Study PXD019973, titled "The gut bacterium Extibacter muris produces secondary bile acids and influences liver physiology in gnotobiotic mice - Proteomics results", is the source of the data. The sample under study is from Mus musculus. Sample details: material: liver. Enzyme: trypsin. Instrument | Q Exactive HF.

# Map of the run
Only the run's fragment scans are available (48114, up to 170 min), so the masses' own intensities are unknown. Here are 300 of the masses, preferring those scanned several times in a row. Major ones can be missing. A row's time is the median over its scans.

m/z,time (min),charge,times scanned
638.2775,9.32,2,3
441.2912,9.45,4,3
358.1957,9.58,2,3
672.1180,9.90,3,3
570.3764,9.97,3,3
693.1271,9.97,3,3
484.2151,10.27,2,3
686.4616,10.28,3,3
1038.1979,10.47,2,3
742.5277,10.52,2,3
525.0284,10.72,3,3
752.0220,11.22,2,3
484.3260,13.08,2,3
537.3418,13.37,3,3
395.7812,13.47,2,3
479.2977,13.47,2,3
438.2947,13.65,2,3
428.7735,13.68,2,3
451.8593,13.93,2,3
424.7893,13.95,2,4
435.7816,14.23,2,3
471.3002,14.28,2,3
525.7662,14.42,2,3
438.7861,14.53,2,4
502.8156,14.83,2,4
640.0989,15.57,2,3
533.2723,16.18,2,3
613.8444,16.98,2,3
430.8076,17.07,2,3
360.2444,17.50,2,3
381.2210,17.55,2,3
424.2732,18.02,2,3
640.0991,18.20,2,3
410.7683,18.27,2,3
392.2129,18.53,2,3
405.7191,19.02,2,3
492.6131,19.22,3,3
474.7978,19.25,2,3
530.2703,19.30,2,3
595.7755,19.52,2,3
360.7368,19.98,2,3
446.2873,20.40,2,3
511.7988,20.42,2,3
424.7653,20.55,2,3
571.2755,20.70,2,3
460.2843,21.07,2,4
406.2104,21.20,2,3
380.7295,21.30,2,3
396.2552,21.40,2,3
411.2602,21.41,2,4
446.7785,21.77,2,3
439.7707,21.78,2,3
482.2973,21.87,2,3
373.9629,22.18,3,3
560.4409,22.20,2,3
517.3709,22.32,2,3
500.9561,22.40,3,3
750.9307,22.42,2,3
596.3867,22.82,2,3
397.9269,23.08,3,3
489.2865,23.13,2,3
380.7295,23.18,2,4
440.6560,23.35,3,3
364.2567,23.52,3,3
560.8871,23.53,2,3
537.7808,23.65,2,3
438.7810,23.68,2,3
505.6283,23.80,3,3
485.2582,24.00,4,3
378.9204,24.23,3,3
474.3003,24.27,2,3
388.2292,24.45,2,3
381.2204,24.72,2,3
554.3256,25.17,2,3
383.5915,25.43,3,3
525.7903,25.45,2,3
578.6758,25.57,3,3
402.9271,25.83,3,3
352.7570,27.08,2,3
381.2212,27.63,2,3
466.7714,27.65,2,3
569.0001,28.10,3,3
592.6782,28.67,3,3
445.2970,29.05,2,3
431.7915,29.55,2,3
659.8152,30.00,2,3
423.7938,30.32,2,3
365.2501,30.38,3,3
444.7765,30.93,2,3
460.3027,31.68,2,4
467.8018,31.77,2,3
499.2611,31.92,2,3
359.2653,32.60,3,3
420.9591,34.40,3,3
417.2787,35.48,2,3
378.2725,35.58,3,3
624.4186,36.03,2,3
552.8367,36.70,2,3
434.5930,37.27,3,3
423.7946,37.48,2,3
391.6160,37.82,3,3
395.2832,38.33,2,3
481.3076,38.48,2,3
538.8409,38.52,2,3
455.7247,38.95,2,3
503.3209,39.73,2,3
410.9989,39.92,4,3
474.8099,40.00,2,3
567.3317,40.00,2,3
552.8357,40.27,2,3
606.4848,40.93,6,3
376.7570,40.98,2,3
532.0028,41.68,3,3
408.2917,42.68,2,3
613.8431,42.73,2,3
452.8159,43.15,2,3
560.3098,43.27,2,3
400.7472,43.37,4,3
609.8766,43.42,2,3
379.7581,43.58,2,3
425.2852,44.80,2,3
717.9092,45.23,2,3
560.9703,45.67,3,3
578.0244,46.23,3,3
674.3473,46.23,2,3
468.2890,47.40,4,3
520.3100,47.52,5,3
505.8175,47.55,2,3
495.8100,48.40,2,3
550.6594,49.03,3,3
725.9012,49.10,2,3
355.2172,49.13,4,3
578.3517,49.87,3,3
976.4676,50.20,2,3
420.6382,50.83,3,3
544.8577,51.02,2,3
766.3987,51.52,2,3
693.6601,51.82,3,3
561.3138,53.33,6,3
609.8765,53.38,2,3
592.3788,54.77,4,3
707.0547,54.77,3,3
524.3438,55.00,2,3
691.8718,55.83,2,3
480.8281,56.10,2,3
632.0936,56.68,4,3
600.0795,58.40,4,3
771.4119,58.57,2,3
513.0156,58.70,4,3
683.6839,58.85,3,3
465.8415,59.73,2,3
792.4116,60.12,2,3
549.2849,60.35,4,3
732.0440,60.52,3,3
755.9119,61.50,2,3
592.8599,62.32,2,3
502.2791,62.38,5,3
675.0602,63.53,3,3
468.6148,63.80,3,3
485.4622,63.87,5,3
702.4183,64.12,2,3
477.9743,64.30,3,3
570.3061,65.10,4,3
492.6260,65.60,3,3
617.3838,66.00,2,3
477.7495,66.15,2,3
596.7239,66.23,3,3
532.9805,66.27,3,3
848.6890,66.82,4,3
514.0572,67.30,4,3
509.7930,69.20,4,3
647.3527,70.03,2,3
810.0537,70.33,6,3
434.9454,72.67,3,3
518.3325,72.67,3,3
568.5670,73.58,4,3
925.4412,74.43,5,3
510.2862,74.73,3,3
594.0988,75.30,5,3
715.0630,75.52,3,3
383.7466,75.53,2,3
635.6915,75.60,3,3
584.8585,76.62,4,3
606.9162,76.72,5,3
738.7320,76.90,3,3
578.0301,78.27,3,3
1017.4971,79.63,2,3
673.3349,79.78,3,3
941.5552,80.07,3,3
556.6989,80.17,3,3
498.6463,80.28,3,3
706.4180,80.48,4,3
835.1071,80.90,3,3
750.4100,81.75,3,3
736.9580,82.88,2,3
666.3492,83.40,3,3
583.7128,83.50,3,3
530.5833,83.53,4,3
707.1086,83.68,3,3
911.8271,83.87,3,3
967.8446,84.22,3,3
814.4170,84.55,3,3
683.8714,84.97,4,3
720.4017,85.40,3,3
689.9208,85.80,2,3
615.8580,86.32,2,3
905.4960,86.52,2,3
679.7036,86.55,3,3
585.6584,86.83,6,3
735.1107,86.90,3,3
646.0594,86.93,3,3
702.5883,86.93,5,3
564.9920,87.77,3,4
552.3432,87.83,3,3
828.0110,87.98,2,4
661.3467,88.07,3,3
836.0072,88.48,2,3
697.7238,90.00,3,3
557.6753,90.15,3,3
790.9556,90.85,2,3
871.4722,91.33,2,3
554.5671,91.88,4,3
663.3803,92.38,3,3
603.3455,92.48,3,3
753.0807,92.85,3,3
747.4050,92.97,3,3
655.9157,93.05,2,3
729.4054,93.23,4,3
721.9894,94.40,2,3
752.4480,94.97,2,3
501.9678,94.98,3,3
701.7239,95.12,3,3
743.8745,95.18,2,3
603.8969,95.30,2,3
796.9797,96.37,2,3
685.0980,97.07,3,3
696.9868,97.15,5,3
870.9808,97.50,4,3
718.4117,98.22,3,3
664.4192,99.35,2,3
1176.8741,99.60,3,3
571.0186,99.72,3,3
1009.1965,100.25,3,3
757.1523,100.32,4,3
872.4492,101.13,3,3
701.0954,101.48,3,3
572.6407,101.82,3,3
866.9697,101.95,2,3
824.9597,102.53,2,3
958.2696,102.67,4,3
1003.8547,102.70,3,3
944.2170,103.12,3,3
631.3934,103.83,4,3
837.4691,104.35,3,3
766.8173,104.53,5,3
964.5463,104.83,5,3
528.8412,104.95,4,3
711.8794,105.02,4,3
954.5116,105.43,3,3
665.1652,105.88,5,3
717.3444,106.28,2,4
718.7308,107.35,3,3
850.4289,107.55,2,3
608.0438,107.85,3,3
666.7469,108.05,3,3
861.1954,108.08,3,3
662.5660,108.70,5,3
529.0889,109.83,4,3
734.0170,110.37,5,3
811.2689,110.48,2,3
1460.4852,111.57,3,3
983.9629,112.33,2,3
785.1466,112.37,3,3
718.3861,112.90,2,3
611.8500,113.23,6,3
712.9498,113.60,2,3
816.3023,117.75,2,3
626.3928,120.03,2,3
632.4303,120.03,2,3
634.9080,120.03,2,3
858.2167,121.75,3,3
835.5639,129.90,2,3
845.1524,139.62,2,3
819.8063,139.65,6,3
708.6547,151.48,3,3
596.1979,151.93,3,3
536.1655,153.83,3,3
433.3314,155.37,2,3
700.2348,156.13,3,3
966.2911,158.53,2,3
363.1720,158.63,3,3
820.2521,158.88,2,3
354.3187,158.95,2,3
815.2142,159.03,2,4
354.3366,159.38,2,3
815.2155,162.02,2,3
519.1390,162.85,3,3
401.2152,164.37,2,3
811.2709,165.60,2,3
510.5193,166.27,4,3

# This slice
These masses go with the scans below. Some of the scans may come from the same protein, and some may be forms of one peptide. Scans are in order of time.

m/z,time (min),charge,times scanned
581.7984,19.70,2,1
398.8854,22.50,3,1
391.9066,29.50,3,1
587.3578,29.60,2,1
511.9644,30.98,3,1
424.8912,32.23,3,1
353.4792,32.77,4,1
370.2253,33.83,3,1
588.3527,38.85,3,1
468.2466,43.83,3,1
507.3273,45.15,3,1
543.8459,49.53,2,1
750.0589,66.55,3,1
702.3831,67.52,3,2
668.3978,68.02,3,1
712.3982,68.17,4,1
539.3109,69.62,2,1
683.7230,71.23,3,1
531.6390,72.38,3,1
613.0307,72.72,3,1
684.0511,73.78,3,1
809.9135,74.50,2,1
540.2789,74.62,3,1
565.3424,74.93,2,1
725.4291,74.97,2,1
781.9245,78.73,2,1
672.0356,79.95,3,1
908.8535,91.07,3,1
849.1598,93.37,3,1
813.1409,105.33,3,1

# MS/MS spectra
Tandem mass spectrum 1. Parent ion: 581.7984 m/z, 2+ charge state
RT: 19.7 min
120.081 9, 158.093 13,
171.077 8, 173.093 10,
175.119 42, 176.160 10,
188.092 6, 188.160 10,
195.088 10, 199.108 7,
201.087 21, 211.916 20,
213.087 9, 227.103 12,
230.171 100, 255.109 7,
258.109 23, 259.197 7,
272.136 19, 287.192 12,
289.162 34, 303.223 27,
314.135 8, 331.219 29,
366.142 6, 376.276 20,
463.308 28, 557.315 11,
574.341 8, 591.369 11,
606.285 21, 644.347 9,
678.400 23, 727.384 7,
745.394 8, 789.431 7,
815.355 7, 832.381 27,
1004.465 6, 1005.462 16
Fragment ions:
175.119: y1 +R
289.162: y2 +N
606.285: y5 +STE
832.381: y7 +PE
331.219: b1 +(tmt)-T
557.315: b3 +PE
644.347: b4 +S
745.394: b5 +T
158.093: y1-NH3
272.136: y2-NH3
815.355: y7-NH3
727.384: b5-H2O
303.223: a1
314.135: int PES
230.171: whole tag
Candidate peptides:
* (tmt)-TPESTENR	confident

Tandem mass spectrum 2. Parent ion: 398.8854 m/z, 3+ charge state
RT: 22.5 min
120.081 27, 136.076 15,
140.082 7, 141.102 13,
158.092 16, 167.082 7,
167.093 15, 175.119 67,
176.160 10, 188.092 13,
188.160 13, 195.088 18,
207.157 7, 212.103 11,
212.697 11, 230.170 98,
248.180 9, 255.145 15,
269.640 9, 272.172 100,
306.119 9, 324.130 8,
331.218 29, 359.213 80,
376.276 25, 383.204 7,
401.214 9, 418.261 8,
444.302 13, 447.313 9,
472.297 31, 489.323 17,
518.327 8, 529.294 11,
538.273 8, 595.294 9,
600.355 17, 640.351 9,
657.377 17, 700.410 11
Fragment ions:
175.119: y1 +R
272.172: y2 +P
401.214: y3 +E
538.273: y4 +H
269.640: y4^2
595.294: y5 +G
359.213: b1 +(tmt)-E
472.297: b2 +I
600.355: b3 +Q
657.377: b4 +G
158.092: y1-NH3
255.145: y2-NH3
383.204: y3-H2O
640.351: b4-NH3
331.218: a1
444.302: a2
167.093: int GH-CO
195.088: int GH
306.119: int GHE-H2O
324.130: int GHE
230.170: whole tag
Candidate peptides:
* (tmt)-EIQGHEPR	confident

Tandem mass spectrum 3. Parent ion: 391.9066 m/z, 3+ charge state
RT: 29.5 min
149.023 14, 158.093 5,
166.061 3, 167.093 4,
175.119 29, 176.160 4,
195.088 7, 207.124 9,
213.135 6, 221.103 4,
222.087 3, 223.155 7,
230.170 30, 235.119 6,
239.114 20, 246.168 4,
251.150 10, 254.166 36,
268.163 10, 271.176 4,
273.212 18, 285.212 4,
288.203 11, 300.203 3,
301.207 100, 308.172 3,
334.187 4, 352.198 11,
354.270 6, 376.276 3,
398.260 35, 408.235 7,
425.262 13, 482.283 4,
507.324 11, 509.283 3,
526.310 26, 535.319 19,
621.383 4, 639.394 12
Fragment ions:
175.119: y1 +R
288.203: y2 +L
425.262: y3 +H
213.135: y3^2
526.310: y4 +T
639.394: y5 +L
301.207: b1 +(tmt)-A
398.260: b2 +P
535.319: b3 +H
268.163: b3^2
158.093: y1-NH3
271.176: y2-NH3
408.235: y3-NH3
509.283: y4-NH3
621.383: y5-H2O
273.212: a1
507.324: a3
207.124: int PH-CO
221.103: int TH-H2O
223.155: int HL-CO
235.119: int PH
239.114: int TH
251.150: int HL
334.187: int HLT-H2O
352.198: int HLT
230.170: whole tag
Candidate peptides:
* (tmt)-APHLTHLR	confident

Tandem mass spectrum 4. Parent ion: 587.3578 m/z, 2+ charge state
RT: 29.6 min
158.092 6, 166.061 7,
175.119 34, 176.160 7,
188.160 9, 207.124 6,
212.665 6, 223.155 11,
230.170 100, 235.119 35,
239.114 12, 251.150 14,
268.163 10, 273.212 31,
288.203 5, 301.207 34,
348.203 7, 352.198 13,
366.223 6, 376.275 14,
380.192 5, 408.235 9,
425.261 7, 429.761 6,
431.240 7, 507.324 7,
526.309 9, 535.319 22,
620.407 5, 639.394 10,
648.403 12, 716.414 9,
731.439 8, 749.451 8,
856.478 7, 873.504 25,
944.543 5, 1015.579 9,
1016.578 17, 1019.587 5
The same neutral mass as scan 3, in a different charge state and at about the same time. Shared peaks include scan 3's b1, b3, y1, y2, y3, y4 and y5.
Fragment ions:
175.119: y1 +R
288.203: y2 +L
425.261: y3 +H
526.309: y4 +T
639.394: y5 +L
873.504: y7 +PH
301.207: b1 +(tmt)-A
535.319: b3 +PH
648.403: b4 +L
749.451: b5 +T
158.092: y1-NH3
408.235: y3-NH3
856.478: y7-NH3
731.439: b5-H2O
366.223: b5-H2O^2
273.212: a1
507.324: a3
620.407: a4
207.124: int PH-CO
223.155: int HL-CO
235.119: int PH
239.114: int TH
251.150: int HL
348.203: int PHL
352.198: int HLT
230.170: whole tag
Candidate peptides:
* (tmt)-APHLTHLR	confident

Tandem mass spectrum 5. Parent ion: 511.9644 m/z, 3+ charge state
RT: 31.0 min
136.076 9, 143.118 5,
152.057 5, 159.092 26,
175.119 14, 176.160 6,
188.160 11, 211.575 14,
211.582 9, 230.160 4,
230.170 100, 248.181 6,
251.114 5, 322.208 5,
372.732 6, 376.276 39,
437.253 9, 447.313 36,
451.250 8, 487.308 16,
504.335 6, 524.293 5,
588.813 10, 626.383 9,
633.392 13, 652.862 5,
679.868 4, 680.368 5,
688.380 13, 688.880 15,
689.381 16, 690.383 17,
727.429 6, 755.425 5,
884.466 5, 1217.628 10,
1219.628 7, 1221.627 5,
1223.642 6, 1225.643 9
Fragment ions:
376.276: y1 +K(tmt)
447.313: y2 +A
633.392: y3 +W
524.293: y6^2 +REE
588.813: y7^2 +E
487.308: b2 +(tmt)-KE
322.208: b3^2 +R
451.250: b5^2 +EE
626.383: b3-NH3
755.425: b4-NH3
884.466: b5-NH3
159.092: immonium W
230.170: whole tag
Candidate peptides:
* (tmt)-KEREEWAK(tmt)	fairly confident

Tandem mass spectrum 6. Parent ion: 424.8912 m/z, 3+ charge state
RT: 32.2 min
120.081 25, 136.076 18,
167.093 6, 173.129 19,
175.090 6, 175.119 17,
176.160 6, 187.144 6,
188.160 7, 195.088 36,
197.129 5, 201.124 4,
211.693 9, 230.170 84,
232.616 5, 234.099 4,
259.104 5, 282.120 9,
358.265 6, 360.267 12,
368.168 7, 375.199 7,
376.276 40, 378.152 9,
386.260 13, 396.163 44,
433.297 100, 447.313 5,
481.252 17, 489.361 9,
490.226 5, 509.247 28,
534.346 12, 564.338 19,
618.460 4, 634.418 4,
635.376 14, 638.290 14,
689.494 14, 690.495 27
Fragment ions:
376.276: y1 +K(tmt)
433.297: y2 +G
564.338: y3 +M
635.376: y4 +A
195.088: b2 +HG
282.120: b3 +S
396.163: b4 +N
509.247: b5 +L
638.290: b6 +E
358.265: y1-H2O
378.152: b4-H2O
167.093: a2
368.168: a4
481.252: a5
259.104: int GSN
230.170: whole tag
Candidate peptides:
* HGSNLEAMGK(tmt)	confident

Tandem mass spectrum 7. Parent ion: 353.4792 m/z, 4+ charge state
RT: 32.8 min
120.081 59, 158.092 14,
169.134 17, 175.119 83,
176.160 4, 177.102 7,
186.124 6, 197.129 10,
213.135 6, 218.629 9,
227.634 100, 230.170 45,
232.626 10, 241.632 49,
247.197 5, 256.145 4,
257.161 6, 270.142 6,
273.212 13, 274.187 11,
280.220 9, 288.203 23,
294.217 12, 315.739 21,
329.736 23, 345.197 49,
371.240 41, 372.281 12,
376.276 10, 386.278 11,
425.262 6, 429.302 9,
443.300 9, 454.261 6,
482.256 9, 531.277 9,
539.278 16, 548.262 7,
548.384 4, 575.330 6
Fragment ions:
175.119: y1 +R
288.203: y2 +L
425.262: y3 +H
213.135: y3^2
294.217: b1^2 +(tmt)-K(tmt)
329.736: b2^2 +A
386.278: b3^2 +L
443.300: b4^2 +N
158.092: y1-NH3
230.170: whole tag
Candidate peptides:
* (tmt)-K(tmt)ALNTHLR	confident

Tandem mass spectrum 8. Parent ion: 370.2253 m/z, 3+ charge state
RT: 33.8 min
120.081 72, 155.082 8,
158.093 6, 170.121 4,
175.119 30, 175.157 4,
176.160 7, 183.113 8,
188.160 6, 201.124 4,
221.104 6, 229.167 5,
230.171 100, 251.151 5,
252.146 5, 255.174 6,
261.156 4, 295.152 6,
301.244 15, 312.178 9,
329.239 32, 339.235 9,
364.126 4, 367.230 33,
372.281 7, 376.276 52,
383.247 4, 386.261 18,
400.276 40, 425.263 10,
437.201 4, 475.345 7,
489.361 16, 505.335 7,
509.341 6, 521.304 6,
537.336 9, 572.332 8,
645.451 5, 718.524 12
Fragment ions:
175.119: y1 +R
312.178: y2 +H
425.263: y3 +I
572.332: y4 +F
329.239: b1 +(tmt)-V
400.276: b2 +A
537.336: b3 +H
158.093: y1-NH3
295.152: y2-NH3
301.244: a1
372.281: a2
509.341: a3
251.151: int IH
120.081: immonium F
230.171: whole tag
Candidate peptides:
* (tmt)-VAHFIHR	confident

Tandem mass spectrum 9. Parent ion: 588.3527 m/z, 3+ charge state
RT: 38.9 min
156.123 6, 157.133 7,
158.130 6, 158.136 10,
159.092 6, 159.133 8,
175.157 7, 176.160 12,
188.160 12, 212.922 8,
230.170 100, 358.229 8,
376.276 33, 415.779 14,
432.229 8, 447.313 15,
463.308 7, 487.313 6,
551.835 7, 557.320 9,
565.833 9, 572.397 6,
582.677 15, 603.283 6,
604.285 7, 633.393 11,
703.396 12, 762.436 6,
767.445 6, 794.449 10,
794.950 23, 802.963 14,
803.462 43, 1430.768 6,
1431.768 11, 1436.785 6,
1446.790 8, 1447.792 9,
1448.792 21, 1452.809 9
Compared with scan 5, the neutral mass is about 229.16 Da heavier. Shared peaks include that scan's y1, y2 and y3. Shifted by that mass, divided by the ion's charge: scan 5's b5^2 to 565.833.
Fragment ions:
376.276: y1 +K(tmt)
447.313: y2 +A
633.393: y3 +W
762.436: y4 +E
565.833: b5^2
557.320: b5-NH3^2
582.677: prec-NH3^3
159.092: immonium W
230.170: whole tag
Candidate peptides:
* (tmt)-K(tmt)EREEWAK(tmt)	confident

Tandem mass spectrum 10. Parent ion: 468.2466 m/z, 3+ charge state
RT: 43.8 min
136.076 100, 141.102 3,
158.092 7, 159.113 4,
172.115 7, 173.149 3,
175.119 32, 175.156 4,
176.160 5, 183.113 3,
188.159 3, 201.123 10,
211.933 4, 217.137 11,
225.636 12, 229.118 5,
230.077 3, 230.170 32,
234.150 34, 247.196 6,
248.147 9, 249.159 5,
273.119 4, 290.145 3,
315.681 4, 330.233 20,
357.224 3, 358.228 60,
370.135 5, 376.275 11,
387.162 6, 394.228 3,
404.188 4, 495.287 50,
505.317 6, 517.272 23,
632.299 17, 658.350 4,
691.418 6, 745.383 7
Fragment ions:
175.119: y1 +R
745.383: y6
358.228: b1 +(tmt)-Q
495.287: b2 +H
248.147: b2^2
658.350: b3 +Y
158.092: y1-NH3
330.233: a1
136.076: immonium Y
230.170: whole tag
Candidate peptides:
* (tmt)-QHYEELQAR	fairly confident

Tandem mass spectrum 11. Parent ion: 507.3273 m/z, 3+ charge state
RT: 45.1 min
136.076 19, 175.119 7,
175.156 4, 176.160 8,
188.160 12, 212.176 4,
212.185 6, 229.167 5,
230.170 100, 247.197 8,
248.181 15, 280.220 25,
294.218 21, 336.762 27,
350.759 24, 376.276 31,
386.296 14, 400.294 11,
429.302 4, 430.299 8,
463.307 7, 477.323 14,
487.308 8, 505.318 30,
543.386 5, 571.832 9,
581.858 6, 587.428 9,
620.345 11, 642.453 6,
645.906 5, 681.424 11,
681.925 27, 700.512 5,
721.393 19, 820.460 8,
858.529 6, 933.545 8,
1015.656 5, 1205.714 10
Fragment ions:
376.276: y1 +K(tmt)
505.318: y2 +E
620.345: y3 +D
721.393: y4 +T
820.460: y5 +V
933.545: y6 +L
587.428: b1 +(tmt)-K(tmt)
294.218: b1^2
700.512: b2 +L
350.759: b2^2
400.294: b3^2 +V
1015.656: b5 +TD
487.308: y2-H2O
230.170: whole tag
Candidate peptides:
* (tmt)-K(tmt)LVTDEK(tmt)	confident

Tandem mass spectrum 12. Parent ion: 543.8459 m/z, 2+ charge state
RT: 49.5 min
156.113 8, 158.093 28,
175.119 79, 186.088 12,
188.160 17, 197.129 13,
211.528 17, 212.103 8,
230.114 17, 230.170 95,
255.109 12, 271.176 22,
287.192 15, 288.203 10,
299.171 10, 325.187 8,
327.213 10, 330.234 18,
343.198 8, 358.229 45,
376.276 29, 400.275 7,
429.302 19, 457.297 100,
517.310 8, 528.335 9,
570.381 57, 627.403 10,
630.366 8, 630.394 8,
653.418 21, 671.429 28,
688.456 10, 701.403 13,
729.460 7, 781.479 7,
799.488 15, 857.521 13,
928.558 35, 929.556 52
Fragment ions:
175.119: y1 +R
288.203: y2 +I
517.310: y4 +TQ
630.394: y5 +I
729.460: y6 +V
287.192: b1 +(tmt)-G
358.229: b2 +A
457.297: b3 +V
570.381: b4 +I
671.429: b5 +T
799.488: b6 +Q
158.093: y1-NH3
271.176: y2-NH3
653.418: b5-H2O
781.479: b6-H2O
330.234: a2
429.302: a3
212.103: int TQ-H2O
230.114: int TQ
325.187: int ITQ-H2O
343.198: int ITQ
230.170: whole tag
Candidate peptides:
* (tmt)-GAVITQIR	confident

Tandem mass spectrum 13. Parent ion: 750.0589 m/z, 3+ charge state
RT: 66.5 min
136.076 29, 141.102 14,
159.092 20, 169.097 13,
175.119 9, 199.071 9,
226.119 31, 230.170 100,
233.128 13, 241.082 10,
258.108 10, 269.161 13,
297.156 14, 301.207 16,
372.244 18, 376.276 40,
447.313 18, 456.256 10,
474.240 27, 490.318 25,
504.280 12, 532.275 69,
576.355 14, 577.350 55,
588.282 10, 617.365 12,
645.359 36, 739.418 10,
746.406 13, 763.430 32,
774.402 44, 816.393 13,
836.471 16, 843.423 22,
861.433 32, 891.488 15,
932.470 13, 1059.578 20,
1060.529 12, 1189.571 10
Fragment ions:
376.276: y1 +K(tmt)
490.318: y2 +N
577.350: y3 +S
763.430: y4 +W
891.488: y6 +GA
1059.578: y8 +PA
301.207: b1 +(tmt)-A
372.244: b2 +A
532.275: b3 +C(cam)
645.359: b4 +L
774.402: b5 +E
861.433: b6 +S
932.470: b7 +A
1060.529: b8 +Q
1189.571: b9 +E
746.406: y4-NH3
843.423: b6-H2O
504.280: a3
617.365: a4
141.102: int PA-CO
169.097: int PA
226.119: int PAG
258.108: int QE
297.156: int PAGA
159.092: immonium W
230.170: whole tag
Candidate peptides:
* (tmt)-AAC(cam)LESAQEPAGAWSNK(tmt)	fairly confident

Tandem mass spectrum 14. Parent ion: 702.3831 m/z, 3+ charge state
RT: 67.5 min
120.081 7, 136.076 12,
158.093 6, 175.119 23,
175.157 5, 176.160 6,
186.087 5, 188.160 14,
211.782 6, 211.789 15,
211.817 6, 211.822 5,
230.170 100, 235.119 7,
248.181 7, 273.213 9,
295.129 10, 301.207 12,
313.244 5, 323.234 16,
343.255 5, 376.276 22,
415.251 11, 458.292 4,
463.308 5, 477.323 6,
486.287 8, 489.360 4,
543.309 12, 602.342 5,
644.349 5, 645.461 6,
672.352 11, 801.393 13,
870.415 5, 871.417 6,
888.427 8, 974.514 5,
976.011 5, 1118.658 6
Fragment ions:
175.119: y1 +R
645.461: y3 +K(tmt)L
323.234: y3^2
1118.658: y7
301.207: b1 +(tmt)-A
415.251: b2 +N
486.287: b3 +A
543.309: b4 +G
672.352: b5 +E
801.393: b6 +E
888.427: b7 +S
158.093: y1-NH3
870.415: b7-H2O
273.213: a1
458.292: a3
230.170: whole tag
871.417: b7-H2O+i
Candidate peptides:
* (tmt)-ANAGEESVMNLDK(tmt)LR	confident

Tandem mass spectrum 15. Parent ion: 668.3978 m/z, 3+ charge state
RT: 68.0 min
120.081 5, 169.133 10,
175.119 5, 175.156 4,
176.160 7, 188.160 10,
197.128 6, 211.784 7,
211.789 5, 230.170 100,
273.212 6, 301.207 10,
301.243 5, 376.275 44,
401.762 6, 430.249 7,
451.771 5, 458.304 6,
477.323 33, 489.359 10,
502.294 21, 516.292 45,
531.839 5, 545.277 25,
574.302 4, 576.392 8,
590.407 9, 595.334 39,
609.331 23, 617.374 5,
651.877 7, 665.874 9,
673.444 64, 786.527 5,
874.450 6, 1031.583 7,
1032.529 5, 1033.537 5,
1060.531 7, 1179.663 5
Fragment ions:
376.275: y1 +K(tmt)
477.323: y2 +T
576.392: y3 +V
673.444: y4 +P
786.527: y5 +I
301.207: b1 +(tmt)-A
430.249: b2 +E
545.277: b3 +D
451.771: b4^2 +K(tmt)
1031.583: b5 +E
516.292: b5^2
609.331: b6^2 +W
665.874: b7^2 +I
273.212: a1
169.133: int PV-CO
197.128: int PV
230.170: whole tag
Candidate peptides:
* (tmt)-AEDK(tmt)EWIPVTK(tmt)	confident

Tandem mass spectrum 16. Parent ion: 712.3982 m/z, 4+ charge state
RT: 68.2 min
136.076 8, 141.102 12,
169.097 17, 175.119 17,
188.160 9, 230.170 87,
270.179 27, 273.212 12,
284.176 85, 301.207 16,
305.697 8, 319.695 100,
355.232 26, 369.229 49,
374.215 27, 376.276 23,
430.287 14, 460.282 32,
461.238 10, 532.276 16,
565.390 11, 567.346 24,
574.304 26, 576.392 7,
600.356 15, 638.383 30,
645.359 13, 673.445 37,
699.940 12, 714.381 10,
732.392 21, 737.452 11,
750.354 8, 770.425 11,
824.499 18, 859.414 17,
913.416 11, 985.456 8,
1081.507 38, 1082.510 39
Fragment ions:
376.276: y1 +K(tmt)
576.392: y3 +SI
673.445: y4 +P
565.390: y6^2 +K(tmt)V
699.940: y9^2 +PGD
301.207: b1 +(tmt)-A
461.238: b2 +C(cam)
532.276: b3 +A
645.359: b4 +L
732.392: b5 +S
859.414: b14^2
714.381: b5-H2O
273.212: a1
230.170: whole tag
Candidate peptides:
* (tmt)-AC(cam)ALSIAESC(cam)RPGDK(tmt)VPSIK(tmt)	confident

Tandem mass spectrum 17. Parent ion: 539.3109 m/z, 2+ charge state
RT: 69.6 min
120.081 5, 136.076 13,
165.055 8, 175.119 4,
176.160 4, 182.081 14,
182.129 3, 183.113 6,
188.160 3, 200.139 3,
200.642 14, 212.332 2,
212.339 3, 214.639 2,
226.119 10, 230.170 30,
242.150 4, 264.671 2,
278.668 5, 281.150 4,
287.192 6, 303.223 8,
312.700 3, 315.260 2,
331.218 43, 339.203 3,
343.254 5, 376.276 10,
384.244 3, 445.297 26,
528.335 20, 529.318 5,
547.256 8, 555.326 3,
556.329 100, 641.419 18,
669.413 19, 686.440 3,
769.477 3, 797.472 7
Fragment ions:
182.081: y1 +Y
281.150: y2 +V
331.218: b1 +(tmt)-T
556.329: b3 +PQ
669.413: b4 +I
797.472: b5 +Q
303.223: a1
528.335: a3
641.419: a4
769.477: a5
226.119: int PQ
242.150: int QI
339.203: int PQI
136.076: immonium Y
230.170: whole tag
Candidate peptides:
* (tmt)-TPQIQVY	fairly confident

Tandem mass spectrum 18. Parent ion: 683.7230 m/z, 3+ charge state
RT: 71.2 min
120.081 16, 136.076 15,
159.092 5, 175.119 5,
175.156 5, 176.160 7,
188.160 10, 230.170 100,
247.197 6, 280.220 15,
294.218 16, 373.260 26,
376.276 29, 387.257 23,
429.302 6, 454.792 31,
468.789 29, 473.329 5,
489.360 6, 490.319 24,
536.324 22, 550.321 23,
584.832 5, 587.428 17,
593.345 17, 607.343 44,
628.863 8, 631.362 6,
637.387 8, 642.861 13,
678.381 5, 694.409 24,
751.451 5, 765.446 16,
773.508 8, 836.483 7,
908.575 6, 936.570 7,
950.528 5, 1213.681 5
Fragment ions:
376.276: y1 +K(tmt)
490.319: y2 +N
637.387: y3 +F
694.409: y4 +G
765.446: y5 +A
836.483: y6 +A
950.528: y7 +N
587.428: b1 +(tmt)-K(tmt)
294.218: b1^2
773.508: b2 +W
387.257: b2^2
936.570: b3 +Y
468.789: b3^2
550.321: b4^2 +Y
1213.681: b5 +N
607.343: b5^2
642.861: b6^2 +A
678.381: b7^2 +A
908.575: a3
120.081: immonium F
136.076: immonium Y
159.092: immonium W
230.170: whole tag
Candidate peptides:
* (tmt)-K(tmt)WYYNAAGFNK(tmt)	confident

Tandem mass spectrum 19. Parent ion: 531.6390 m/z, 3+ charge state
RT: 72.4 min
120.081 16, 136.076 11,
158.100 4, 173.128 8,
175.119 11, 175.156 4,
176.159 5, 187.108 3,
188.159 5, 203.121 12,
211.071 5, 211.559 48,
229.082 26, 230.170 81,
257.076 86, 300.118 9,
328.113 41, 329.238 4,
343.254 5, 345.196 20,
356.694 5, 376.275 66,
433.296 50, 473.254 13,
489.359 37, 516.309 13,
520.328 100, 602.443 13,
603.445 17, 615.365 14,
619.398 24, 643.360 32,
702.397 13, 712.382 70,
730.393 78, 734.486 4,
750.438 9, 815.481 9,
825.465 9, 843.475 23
Fragment ions:
376.275: y1 +K(tmt)
433.296: y2 +G
520.328: y3 +S
619.398: y4 +V
750.438: y5 +M
345.196: b1 +(tmt)-D
473.254: b2 +Q
643.360: b4 +GL
730.393: b5 +S
843.475: b6 +I
712.382: b5-H2O
825.465: b6-H2O
615.365: a4
702.397: a5
815.481: a6
187.108: int VS
230.170: whole tag
Candidate peptides:
* (tmt)-DQGLSIMVSGK(tmt)	confident

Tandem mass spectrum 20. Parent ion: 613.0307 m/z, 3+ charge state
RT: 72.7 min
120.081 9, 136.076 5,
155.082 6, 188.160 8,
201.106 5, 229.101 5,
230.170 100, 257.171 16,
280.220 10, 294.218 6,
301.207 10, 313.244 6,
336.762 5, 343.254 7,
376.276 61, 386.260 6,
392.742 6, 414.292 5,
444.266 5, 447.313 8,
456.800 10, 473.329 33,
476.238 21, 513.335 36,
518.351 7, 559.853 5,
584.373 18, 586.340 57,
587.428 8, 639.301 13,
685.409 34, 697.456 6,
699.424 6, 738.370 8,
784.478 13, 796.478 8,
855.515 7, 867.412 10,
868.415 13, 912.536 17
Fragment ions:
376.276: y1 +K(tmt)
513.335: y2 +H
257.171: y2^2
584.373: y3 +A
697.456: y4 +L
301.207: b1 +(tmt)-A
414.292: b2 +I
586.340: b4 +GD
685.409: b5 +V
784.478: b6 +V
855.515: b7 +A
912.536: b8 +G
155.082: int GP
201.106: int PM-CO
229.101: int PM
230.170: whole tag
Candidate peptides:
* (tmt)-AIGDVVAGPMLAHK(tmt)	confident

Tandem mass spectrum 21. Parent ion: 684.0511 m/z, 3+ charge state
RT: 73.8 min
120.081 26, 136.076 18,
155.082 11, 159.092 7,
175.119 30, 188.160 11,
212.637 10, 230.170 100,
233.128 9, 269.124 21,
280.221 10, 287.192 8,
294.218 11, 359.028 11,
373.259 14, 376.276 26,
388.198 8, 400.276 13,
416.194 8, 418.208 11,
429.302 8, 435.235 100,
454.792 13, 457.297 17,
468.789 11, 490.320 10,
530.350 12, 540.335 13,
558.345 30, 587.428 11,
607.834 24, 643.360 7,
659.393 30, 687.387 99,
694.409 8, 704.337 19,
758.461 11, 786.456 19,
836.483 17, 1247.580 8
Compared with scan 18, the neutral mass is about 0.98 Da heavier. Shared peaks include that scan's b1, b1^2, b3^2, y1, y2, y4 and y6. Shifted by that mass, divided by the ion's charge: that scan's b5^2 to 607.834.
Fragment ions:
376.276: y1 +K(tmt)
490.320: y2 +N
694.409: y4 +GF
836.483: y6 +AA
587.428: b1 +(tmt)-K(tmt)
294.218: b1^2
468.789: b3^2 +WY
607.834: b5^2 +YN(deam)
120.081: immonium F
136.076: immonium Y
159.092: immonium W
230.170: whole tag
Candidate peptides:
* (tmt)-K(tmt)WYYN(deam)AAGFNK(tmt)	confident

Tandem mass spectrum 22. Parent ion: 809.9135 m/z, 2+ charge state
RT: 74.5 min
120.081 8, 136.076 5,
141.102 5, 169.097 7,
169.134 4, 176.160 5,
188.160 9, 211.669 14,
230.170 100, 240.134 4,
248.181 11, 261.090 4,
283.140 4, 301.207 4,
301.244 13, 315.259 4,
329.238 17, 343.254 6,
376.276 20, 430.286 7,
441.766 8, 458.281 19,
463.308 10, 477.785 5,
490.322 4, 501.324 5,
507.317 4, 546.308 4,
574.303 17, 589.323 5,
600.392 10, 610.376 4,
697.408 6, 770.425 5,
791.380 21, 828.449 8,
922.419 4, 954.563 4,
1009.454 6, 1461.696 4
Fragment ions:
376.276: y1 +K(tmt)
463.308: y2 +S
610.376: y3 +F
697.408: y4 +S
828.449: y5 +M
329.238: b1 +(tmt)-V
458.281: b2 +E
589.323: b3 +M
791.380: b5 +SD
922.419: b6 +M
1009.454: b7 +S
301.244: a1
430.286: a2
120.081: immonium F
230.170: whole tag
Candidate peptides:
* (tmt)-VEMSDMSFSK(tmt)	confident

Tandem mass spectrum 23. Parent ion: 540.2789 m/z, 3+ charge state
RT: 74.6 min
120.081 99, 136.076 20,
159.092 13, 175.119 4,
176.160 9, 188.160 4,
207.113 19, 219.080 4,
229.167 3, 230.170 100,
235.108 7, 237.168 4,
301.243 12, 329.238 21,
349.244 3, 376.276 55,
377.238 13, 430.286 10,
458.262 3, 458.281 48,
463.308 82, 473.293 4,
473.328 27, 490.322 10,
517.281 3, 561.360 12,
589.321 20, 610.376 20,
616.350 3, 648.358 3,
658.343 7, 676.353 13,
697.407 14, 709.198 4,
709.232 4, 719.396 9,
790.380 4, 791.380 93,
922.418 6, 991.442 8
The same neutral mass as scan 22, in a different charge state and at about the same time. Shared peaks include that scan's b2, b3, b5, b6, y1, y2, y3 and y4.
Fragment ions:
376.276: y1 +K(tmt)
463.308: y2 +S
610.376: y3 +F
697.407: y4 +S
329.238: b1 +(tmt)-V
458.281: b2 +E
589.321: b3 +M
676.353: b4 +S
791.380: b5 +D
922.418: b6 +M
658.343: b4-H2O
991.442: b7-H2O
301.243: a1
430.286: a2
648.358: a4
207.113: int SF-CO
219.080: int MS
235.108: int SF
120.081: immonium F
230.170: whole tag
Candidate peptides:
* (tmt)-VEMSDMSFSK(tmt)	confident

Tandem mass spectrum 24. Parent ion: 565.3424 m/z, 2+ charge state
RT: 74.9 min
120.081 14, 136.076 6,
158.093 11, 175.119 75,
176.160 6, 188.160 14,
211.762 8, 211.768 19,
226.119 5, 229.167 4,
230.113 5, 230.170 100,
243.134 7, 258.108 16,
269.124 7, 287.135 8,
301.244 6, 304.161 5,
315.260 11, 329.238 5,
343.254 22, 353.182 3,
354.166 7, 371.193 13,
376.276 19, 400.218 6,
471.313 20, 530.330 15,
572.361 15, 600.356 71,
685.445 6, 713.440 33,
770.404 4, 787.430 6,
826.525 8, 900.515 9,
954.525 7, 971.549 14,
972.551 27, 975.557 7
Fragment ions:
175.119: y1 +R
304.161: y2 +E
530.330: y4 +LL
787.430: y6 +QE
343.254: b1 +(tmt)-L
471.313: b2 +Q
600.356: b3 +E
713.440: b4 +L
826.525: b5 +L
158.093: y1-NH3
287.135: y2-NH3
400.218: y3-NH3
770.404: y6-NH3
315.260: a1
572.361: a3
685.445: a4
230.113: int QE-CO
243.134: int EL
258.108: int QE
353.182: int QEL-H2O
371.193: int QEL
230.170: whole tag
Candidate peptides:
* (tmt)-LQELLER	tentative
* (tmt)-LQEILER	tentative

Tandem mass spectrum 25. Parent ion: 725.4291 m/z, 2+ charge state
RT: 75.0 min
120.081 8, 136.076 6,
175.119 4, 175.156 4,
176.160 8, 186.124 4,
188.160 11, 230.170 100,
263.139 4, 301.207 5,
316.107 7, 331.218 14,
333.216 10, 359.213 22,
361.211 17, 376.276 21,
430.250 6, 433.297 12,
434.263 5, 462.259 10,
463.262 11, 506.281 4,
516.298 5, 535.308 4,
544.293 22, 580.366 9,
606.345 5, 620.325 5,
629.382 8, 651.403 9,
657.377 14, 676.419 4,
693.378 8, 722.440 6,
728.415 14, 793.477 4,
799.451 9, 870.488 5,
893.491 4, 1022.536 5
Fragment ions:
376.276: y1 +K(tmt)
433.297: y2 +G
580.366: y3 +F
651.403: y4 +A
722.440: y5 +A
793.477: y6 +A
359.213: b1 +(tmt)-E
430.250: b2 +A
544.293: b3 +N
657.377: b4 +L
728.415: b5 +A
799.451: b6 +A
870.488: b7 +A
331.218: a1
516.298: a3
629.382: a4
120.081: immonium F
230.170: whole tag
Candidate peptides:
* (tmt)-EANLAAAFGK(tmt)	confident

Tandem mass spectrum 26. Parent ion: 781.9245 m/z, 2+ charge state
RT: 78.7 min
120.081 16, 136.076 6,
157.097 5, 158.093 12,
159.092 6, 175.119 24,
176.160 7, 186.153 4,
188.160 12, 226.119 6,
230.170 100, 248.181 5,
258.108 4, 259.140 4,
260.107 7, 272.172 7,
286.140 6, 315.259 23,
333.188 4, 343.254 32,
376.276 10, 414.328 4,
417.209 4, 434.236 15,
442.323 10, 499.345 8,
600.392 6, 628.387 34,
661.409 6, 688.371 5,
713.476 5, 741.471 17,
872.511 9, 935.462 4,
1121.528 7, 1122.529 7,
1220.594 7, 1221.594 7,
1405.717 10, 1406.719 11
Fragment ions:
175.119: y1 +R
333.188: y3 +GT
434.236: y4 +T
935.462: y8
1121.528: y10 +GE
1220.594: y11 +V
343.254: b1 +(tmt)-L
442.323: b2 +V
499.345: b3 +G
628.387: b4 +E
741.471: b5 +I
872.511: b6 +M
158.093: y1-NH3
259.140: y2-NH3
417.209: y4-NH3
315.259: a1
414.328: a2
600.392: a4
713.476: a5
157.097: int VG
258.108: int QE
260.107: int MQ
286.140: int VGE
230.170: whole tag
1122.529: y10+i
1221.594: y11+i
Candidate peptides:
* (tmt)-LVGEIMQETGTR	confident

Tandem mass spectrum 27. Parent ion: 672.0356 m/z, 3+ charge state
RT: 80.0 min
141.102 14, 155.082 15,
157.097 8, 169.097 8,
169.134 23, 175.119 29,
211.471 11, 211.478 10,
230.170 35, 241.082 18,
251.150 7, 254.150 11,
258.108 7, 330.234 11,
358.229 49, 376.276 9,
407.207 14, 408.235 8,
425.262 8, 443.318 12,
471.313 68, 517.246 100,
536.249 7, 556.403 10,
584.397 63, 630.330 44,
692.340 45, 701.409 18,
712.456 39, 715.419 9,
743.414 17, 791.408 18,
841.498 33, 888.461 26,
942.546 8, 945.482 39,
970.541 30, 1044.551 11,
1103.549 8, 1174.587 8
Fragment ions:
175.119: y1 +R
407.207: y3 +TM
536.249: y4 +E
692.340: y6 +GV
791.408: y7 +V
888.461: y8 +P
945.482: y9 +G
1044.551: y10 +V
358.229: b1 +(tmt)-Q
471.313: b2 +L
584.397: b3 +L
712.456: b4 +Q
841.498: b5 +E
970.541: b6 +E
330.234: a1
443.318: a2
556.403: a3
942.546: a6
155.082: int GP
157.097: int VG
254.150: int VGP
258.108: int QE
230.170: whole tag
Candidate peptides:
* (tmt)-QLLQEEVGPVGVETMR	confident
Further peaks fit a co-eluting peptide: (tmt)-GDDLLPAGTEDYIHIR (3+), giving y3 425.262, b3 517.246, b4 630.330, y5 701.409, b5 743.414, y9 1103.549, y10 1174.587

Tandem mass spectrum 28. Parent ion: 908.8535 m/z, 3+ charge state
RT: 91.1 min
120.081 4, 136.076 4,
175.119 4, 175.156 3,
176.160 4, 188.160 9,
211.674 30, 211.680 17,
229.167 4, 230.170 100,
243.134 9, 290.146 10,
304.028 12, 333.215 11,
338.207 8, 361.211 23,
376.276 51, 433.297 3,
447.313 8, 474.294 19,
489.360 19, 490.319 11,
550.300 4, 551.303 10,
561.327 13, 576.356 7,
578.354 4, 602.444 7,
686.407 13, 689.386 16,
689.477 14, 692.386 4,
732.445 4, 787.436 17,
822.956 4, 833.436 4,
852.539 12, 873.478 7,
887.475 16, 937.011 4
Fragment ions:
376.276: y1 +K(tmt)
489.360: y2 +I
602.444: y3 +I
689.477: y4 +S
852.539: y5 +Y
361.211: b1 +(tmt)-M
474.294: b2 +L
561.327: b3 +S
689.386: b4 +Q
686.407: b8^2
787.436: b10^2 +SD
822.956: b11^2 +A
887.475: b12^2 +E
937.011: b13^2 +V
333.215: a1
136.076: immonium Y
230.170: whole tag
Candidate peptides:
* (tmt)-MLSQPLK(tmt)DSDAEVYSIIK(tmt)	confident

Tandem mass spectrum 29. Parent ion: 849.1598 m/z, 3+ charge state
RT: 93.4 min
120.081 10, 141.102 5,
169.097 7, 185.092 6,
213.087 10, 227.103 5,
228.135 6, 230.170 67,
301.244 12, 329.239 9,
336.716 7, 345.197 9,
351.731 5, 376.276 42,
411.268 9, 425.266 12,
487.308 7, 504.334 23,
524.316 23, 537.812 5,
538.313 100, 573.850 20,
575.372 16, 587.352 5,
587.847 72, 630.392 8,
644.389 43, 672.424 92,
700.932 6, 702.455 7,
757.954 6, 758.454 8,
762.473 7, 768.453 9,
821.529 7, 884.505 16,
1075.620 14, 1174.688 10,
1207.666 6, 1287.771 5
Fragment ions:
376.276: y1 +K(tmt)
504.334: y2 +Q
575.372: y3 +A
672.424: y4 +P
336.716: y4^2
884.505: y6 +PD
345.197: b1 +(tmt)-D
702.455: b2 +K(tmt)
351.731: b2^2
425.266: b3^2 +F
1075.620: b5 +PE
538.313: b5^2
1174.688: b6 +V
587.847: b6^2
1287.771: b7 +I
644.389: b7^2
700.932: b8^2 +I
757.954: b9^2 +N
487.308: y2-NH3
821.529: a3
141.102: int PA-CO
169.097: int PA
185.092: int PD-CO
213.087: int PD
227.103: int PE
228.135: int IN
120.081: immonium F
230.170: whole tag
758.454: b9^2+i
Candidate peptides:
* (tmt)-DK(tmt)FPEVIINFPDPAQK(tmt)	confident

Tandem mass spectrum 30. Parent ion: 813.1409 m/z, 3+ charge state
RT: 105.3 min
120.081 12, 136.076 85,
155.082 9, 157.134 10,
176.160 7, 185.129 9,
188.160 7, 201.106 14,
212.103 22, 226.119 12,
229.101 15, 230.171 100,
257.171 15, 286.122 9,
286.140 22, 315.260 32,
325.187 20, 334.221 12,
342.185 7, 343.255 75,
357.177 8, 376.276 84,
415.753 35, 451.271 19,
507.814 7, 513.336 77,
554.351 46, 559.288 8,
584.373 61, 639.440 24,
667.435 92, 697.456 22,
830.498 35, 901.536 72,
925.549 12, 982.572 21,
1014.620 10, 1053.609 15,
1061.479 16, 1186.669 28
Compared with scan 20, the neutral mass is about 600.33 Da heavier. Shared peaks include scan 20's y1, y2, y2^2, y3 and y4. Moved by the same mass: that scan's b1 to 901.536 (b6 here), b2 to 1014.620 (b7 here), b4 to 1186.669 (b9 here).
Fragment ions:
376.276: y1 +K(tmt)
513.336: y2 +H
257.171: y2^2
584.373: y3 +A
697.456: y4 +L
925.549: y6 +PM
982.572: y7 +G
1053.609: y8 +A
343.255: b1 +(tmt)-I
554.351: b3 +PN
667.435: b4 +I
830.498: b5 +Y
901.536: b6 +A
1014.620: b7 +I
1186.669: b9 +GD
315.260: a1
639.440: a4
155.082: int GP
157.134: int AI-CO
185.129: int AI
201.106: int PM-CO
212.103: int PN
226.119: int AGP
229.101: int PM
286.122: int GPM
286.140: int IGD
325.187: int PNI
342.185: int PML
357.177: int AIGD
559.288: int PNIYA
136.076: immonium Y
230.171: whole tag
Candidate peptides:
* (tmt)-IPNIYAIGDVVAGPMLAHK(tmt)	confident

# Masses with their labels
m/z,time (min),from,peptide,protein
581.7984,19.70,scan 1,(tmt)-TPESTENR,Prrc2c
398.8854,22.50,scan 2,(tmt)-EIQGHEPR,Sptbn2
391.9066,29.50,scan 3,(tmt)-APHLTHLR,Acat2
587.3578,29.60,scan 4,(tmt)-APHLTHLR,Acat2
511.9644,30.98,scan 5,(tmt)-KEREEWAK(tmt),Uqcrb
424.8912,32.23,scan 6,HGSNLEAMGK(tmt),Acat2
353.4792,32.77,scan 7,(tmt)-K(tmt)ALNTHLR,Ldhd
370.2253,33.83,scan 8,(tmt)-VAHFIHR,Shmt1
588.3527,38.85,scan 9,(tmt)-K(tmt)EREEWAK(tmt),Uqcrb
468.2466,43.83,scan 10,(tmt)-QHYEELQAR,Sptbn2
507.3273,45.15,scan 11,(tmt)-K(tmt)LVTDEK(tmt),Acp1
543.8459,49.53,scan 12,(tmt)-GAVITQIR,Hdlbp
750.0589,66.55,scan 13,(tmt)-AAC(cam)LESAQEPAGAWSNK(tmt),Hdlbp
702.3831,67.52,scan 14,(tmt)-ANAGEESVMNLDK(tmt)LR,Sdha
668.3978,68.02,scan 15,(tmt)-AEDK(tmt)EWIPVTK(tmt),Rps2
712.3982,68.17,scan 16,(tmt)-AC(cam)ALSIAESC(cam)RPGDK(tmt)VPSIK(tmt),Sdha
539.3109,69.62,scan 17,(tmt)-TPQIQVY,B2m
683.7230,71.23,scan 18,(tmt)-K(tmt)WYYNAAGFNK(tmt),Uqcrb
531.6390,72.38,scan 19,(tmt)-DQGLSIMVSGK(tmt),Hdlbp
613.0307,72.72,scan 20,(tmt)-AIGDVVAGPMLAHK(tmt),Dld
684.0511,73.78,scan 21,(tmt)-K(tmt)WYYN(deam)AAGFNK(tmt),Uqcrb
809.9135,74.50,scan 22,(tmt)-VEMSDMSFSK(tmt),B2m
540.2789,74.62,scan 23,(tmt)-VEMSDMSFSK(tmt),B2m
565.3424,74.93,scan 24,(tmt)-LQELLER (I or L uncertain),Hdlbp (or a close relative)
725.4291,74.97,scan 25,(tmt)-EANLAAAFGK(tmt),Dld
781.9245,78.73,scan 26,(tmt)-LVGEIMQETGTR,Hdlbp
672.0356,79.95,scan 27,(tmt)-QLLQEEVGPVGVETMR,Ldhd
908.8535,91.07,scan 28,(tmt)-MLSQPLK(tmt)DSDAEVYSIIK(tmt),Shmt1
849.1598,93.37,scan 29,(tmt)-DK(tmt)FPEVIINFPDPAQK(tmt),Hdlbp
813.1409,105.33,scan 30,(tmt)-IPNIYAIGDVVAGPMLAHK(tmt),Dld

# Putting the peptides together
- Scans 2 and 10: 2 peptides of Spectrin beta chain (Sptbn2, Q68FG2). These scans cover residues 832-840 and 1536-1543 of its 2388 residues.
- Scans 3, 4 and 6: 2 peptides of Acetyl-CoA acetyltransferase, cytosolic (Acat2, Q8CAY6). These scans cover residues 125-132 and 224-233 of its 397 residues.
- Scans 5, 9, 18 and 21: 2 peptides of Cytochrome b-c1 complex subunit 7 (Uqcrb, Q9D855). These scans cover residues 19-29 and 103-110 of its 111 residues.
- Scans 7 and 27: 2 peptides of Probable D-lactate dehydrogenase, mitochondrial (Ldhd, Q7TNG8). These scans cover residues 141-148 and 451-466 of its 484 residues.
- Scans 8 and 28: 2 peptides of Serine hydroxymethyltransferase, cytosolic (Shmt1, P50431). These scans cover residues 15-32 and 415-421 of its 478 residues.
- Scans 12, 13, 19, 24, 26 and 29: 6 peptides of Vigilin (Hdlbp, Q8VDJ3). These scans cover residues 51-67, 122-132, 244-255, 318-324, 535-550 and 1072-1079 of its 1268 residues. 1 of the peptides could also come from a close relative.
- Scans 14 and 16: 2 peptides of Succinate dehydrogenase [ubiquinone] flavoprotein subunit, mitochondrial (Sdha, Q8K2B3). These scans cover residues 466-500 of its 664 residues.
- Scans 17, 22 and 23: 2 peptides of Beta-2-microglobulin (B2m, P01887). These scans cover residues 24-30 and 69-78 of its 119 residues.
- Scans 20, 25 and 30: 3 peptides of Dihydrolipoyl dehydrogenase, mitochondrial (Dld, O08749). These scans cover residues 347-365 and 496-505 of its 509 residues.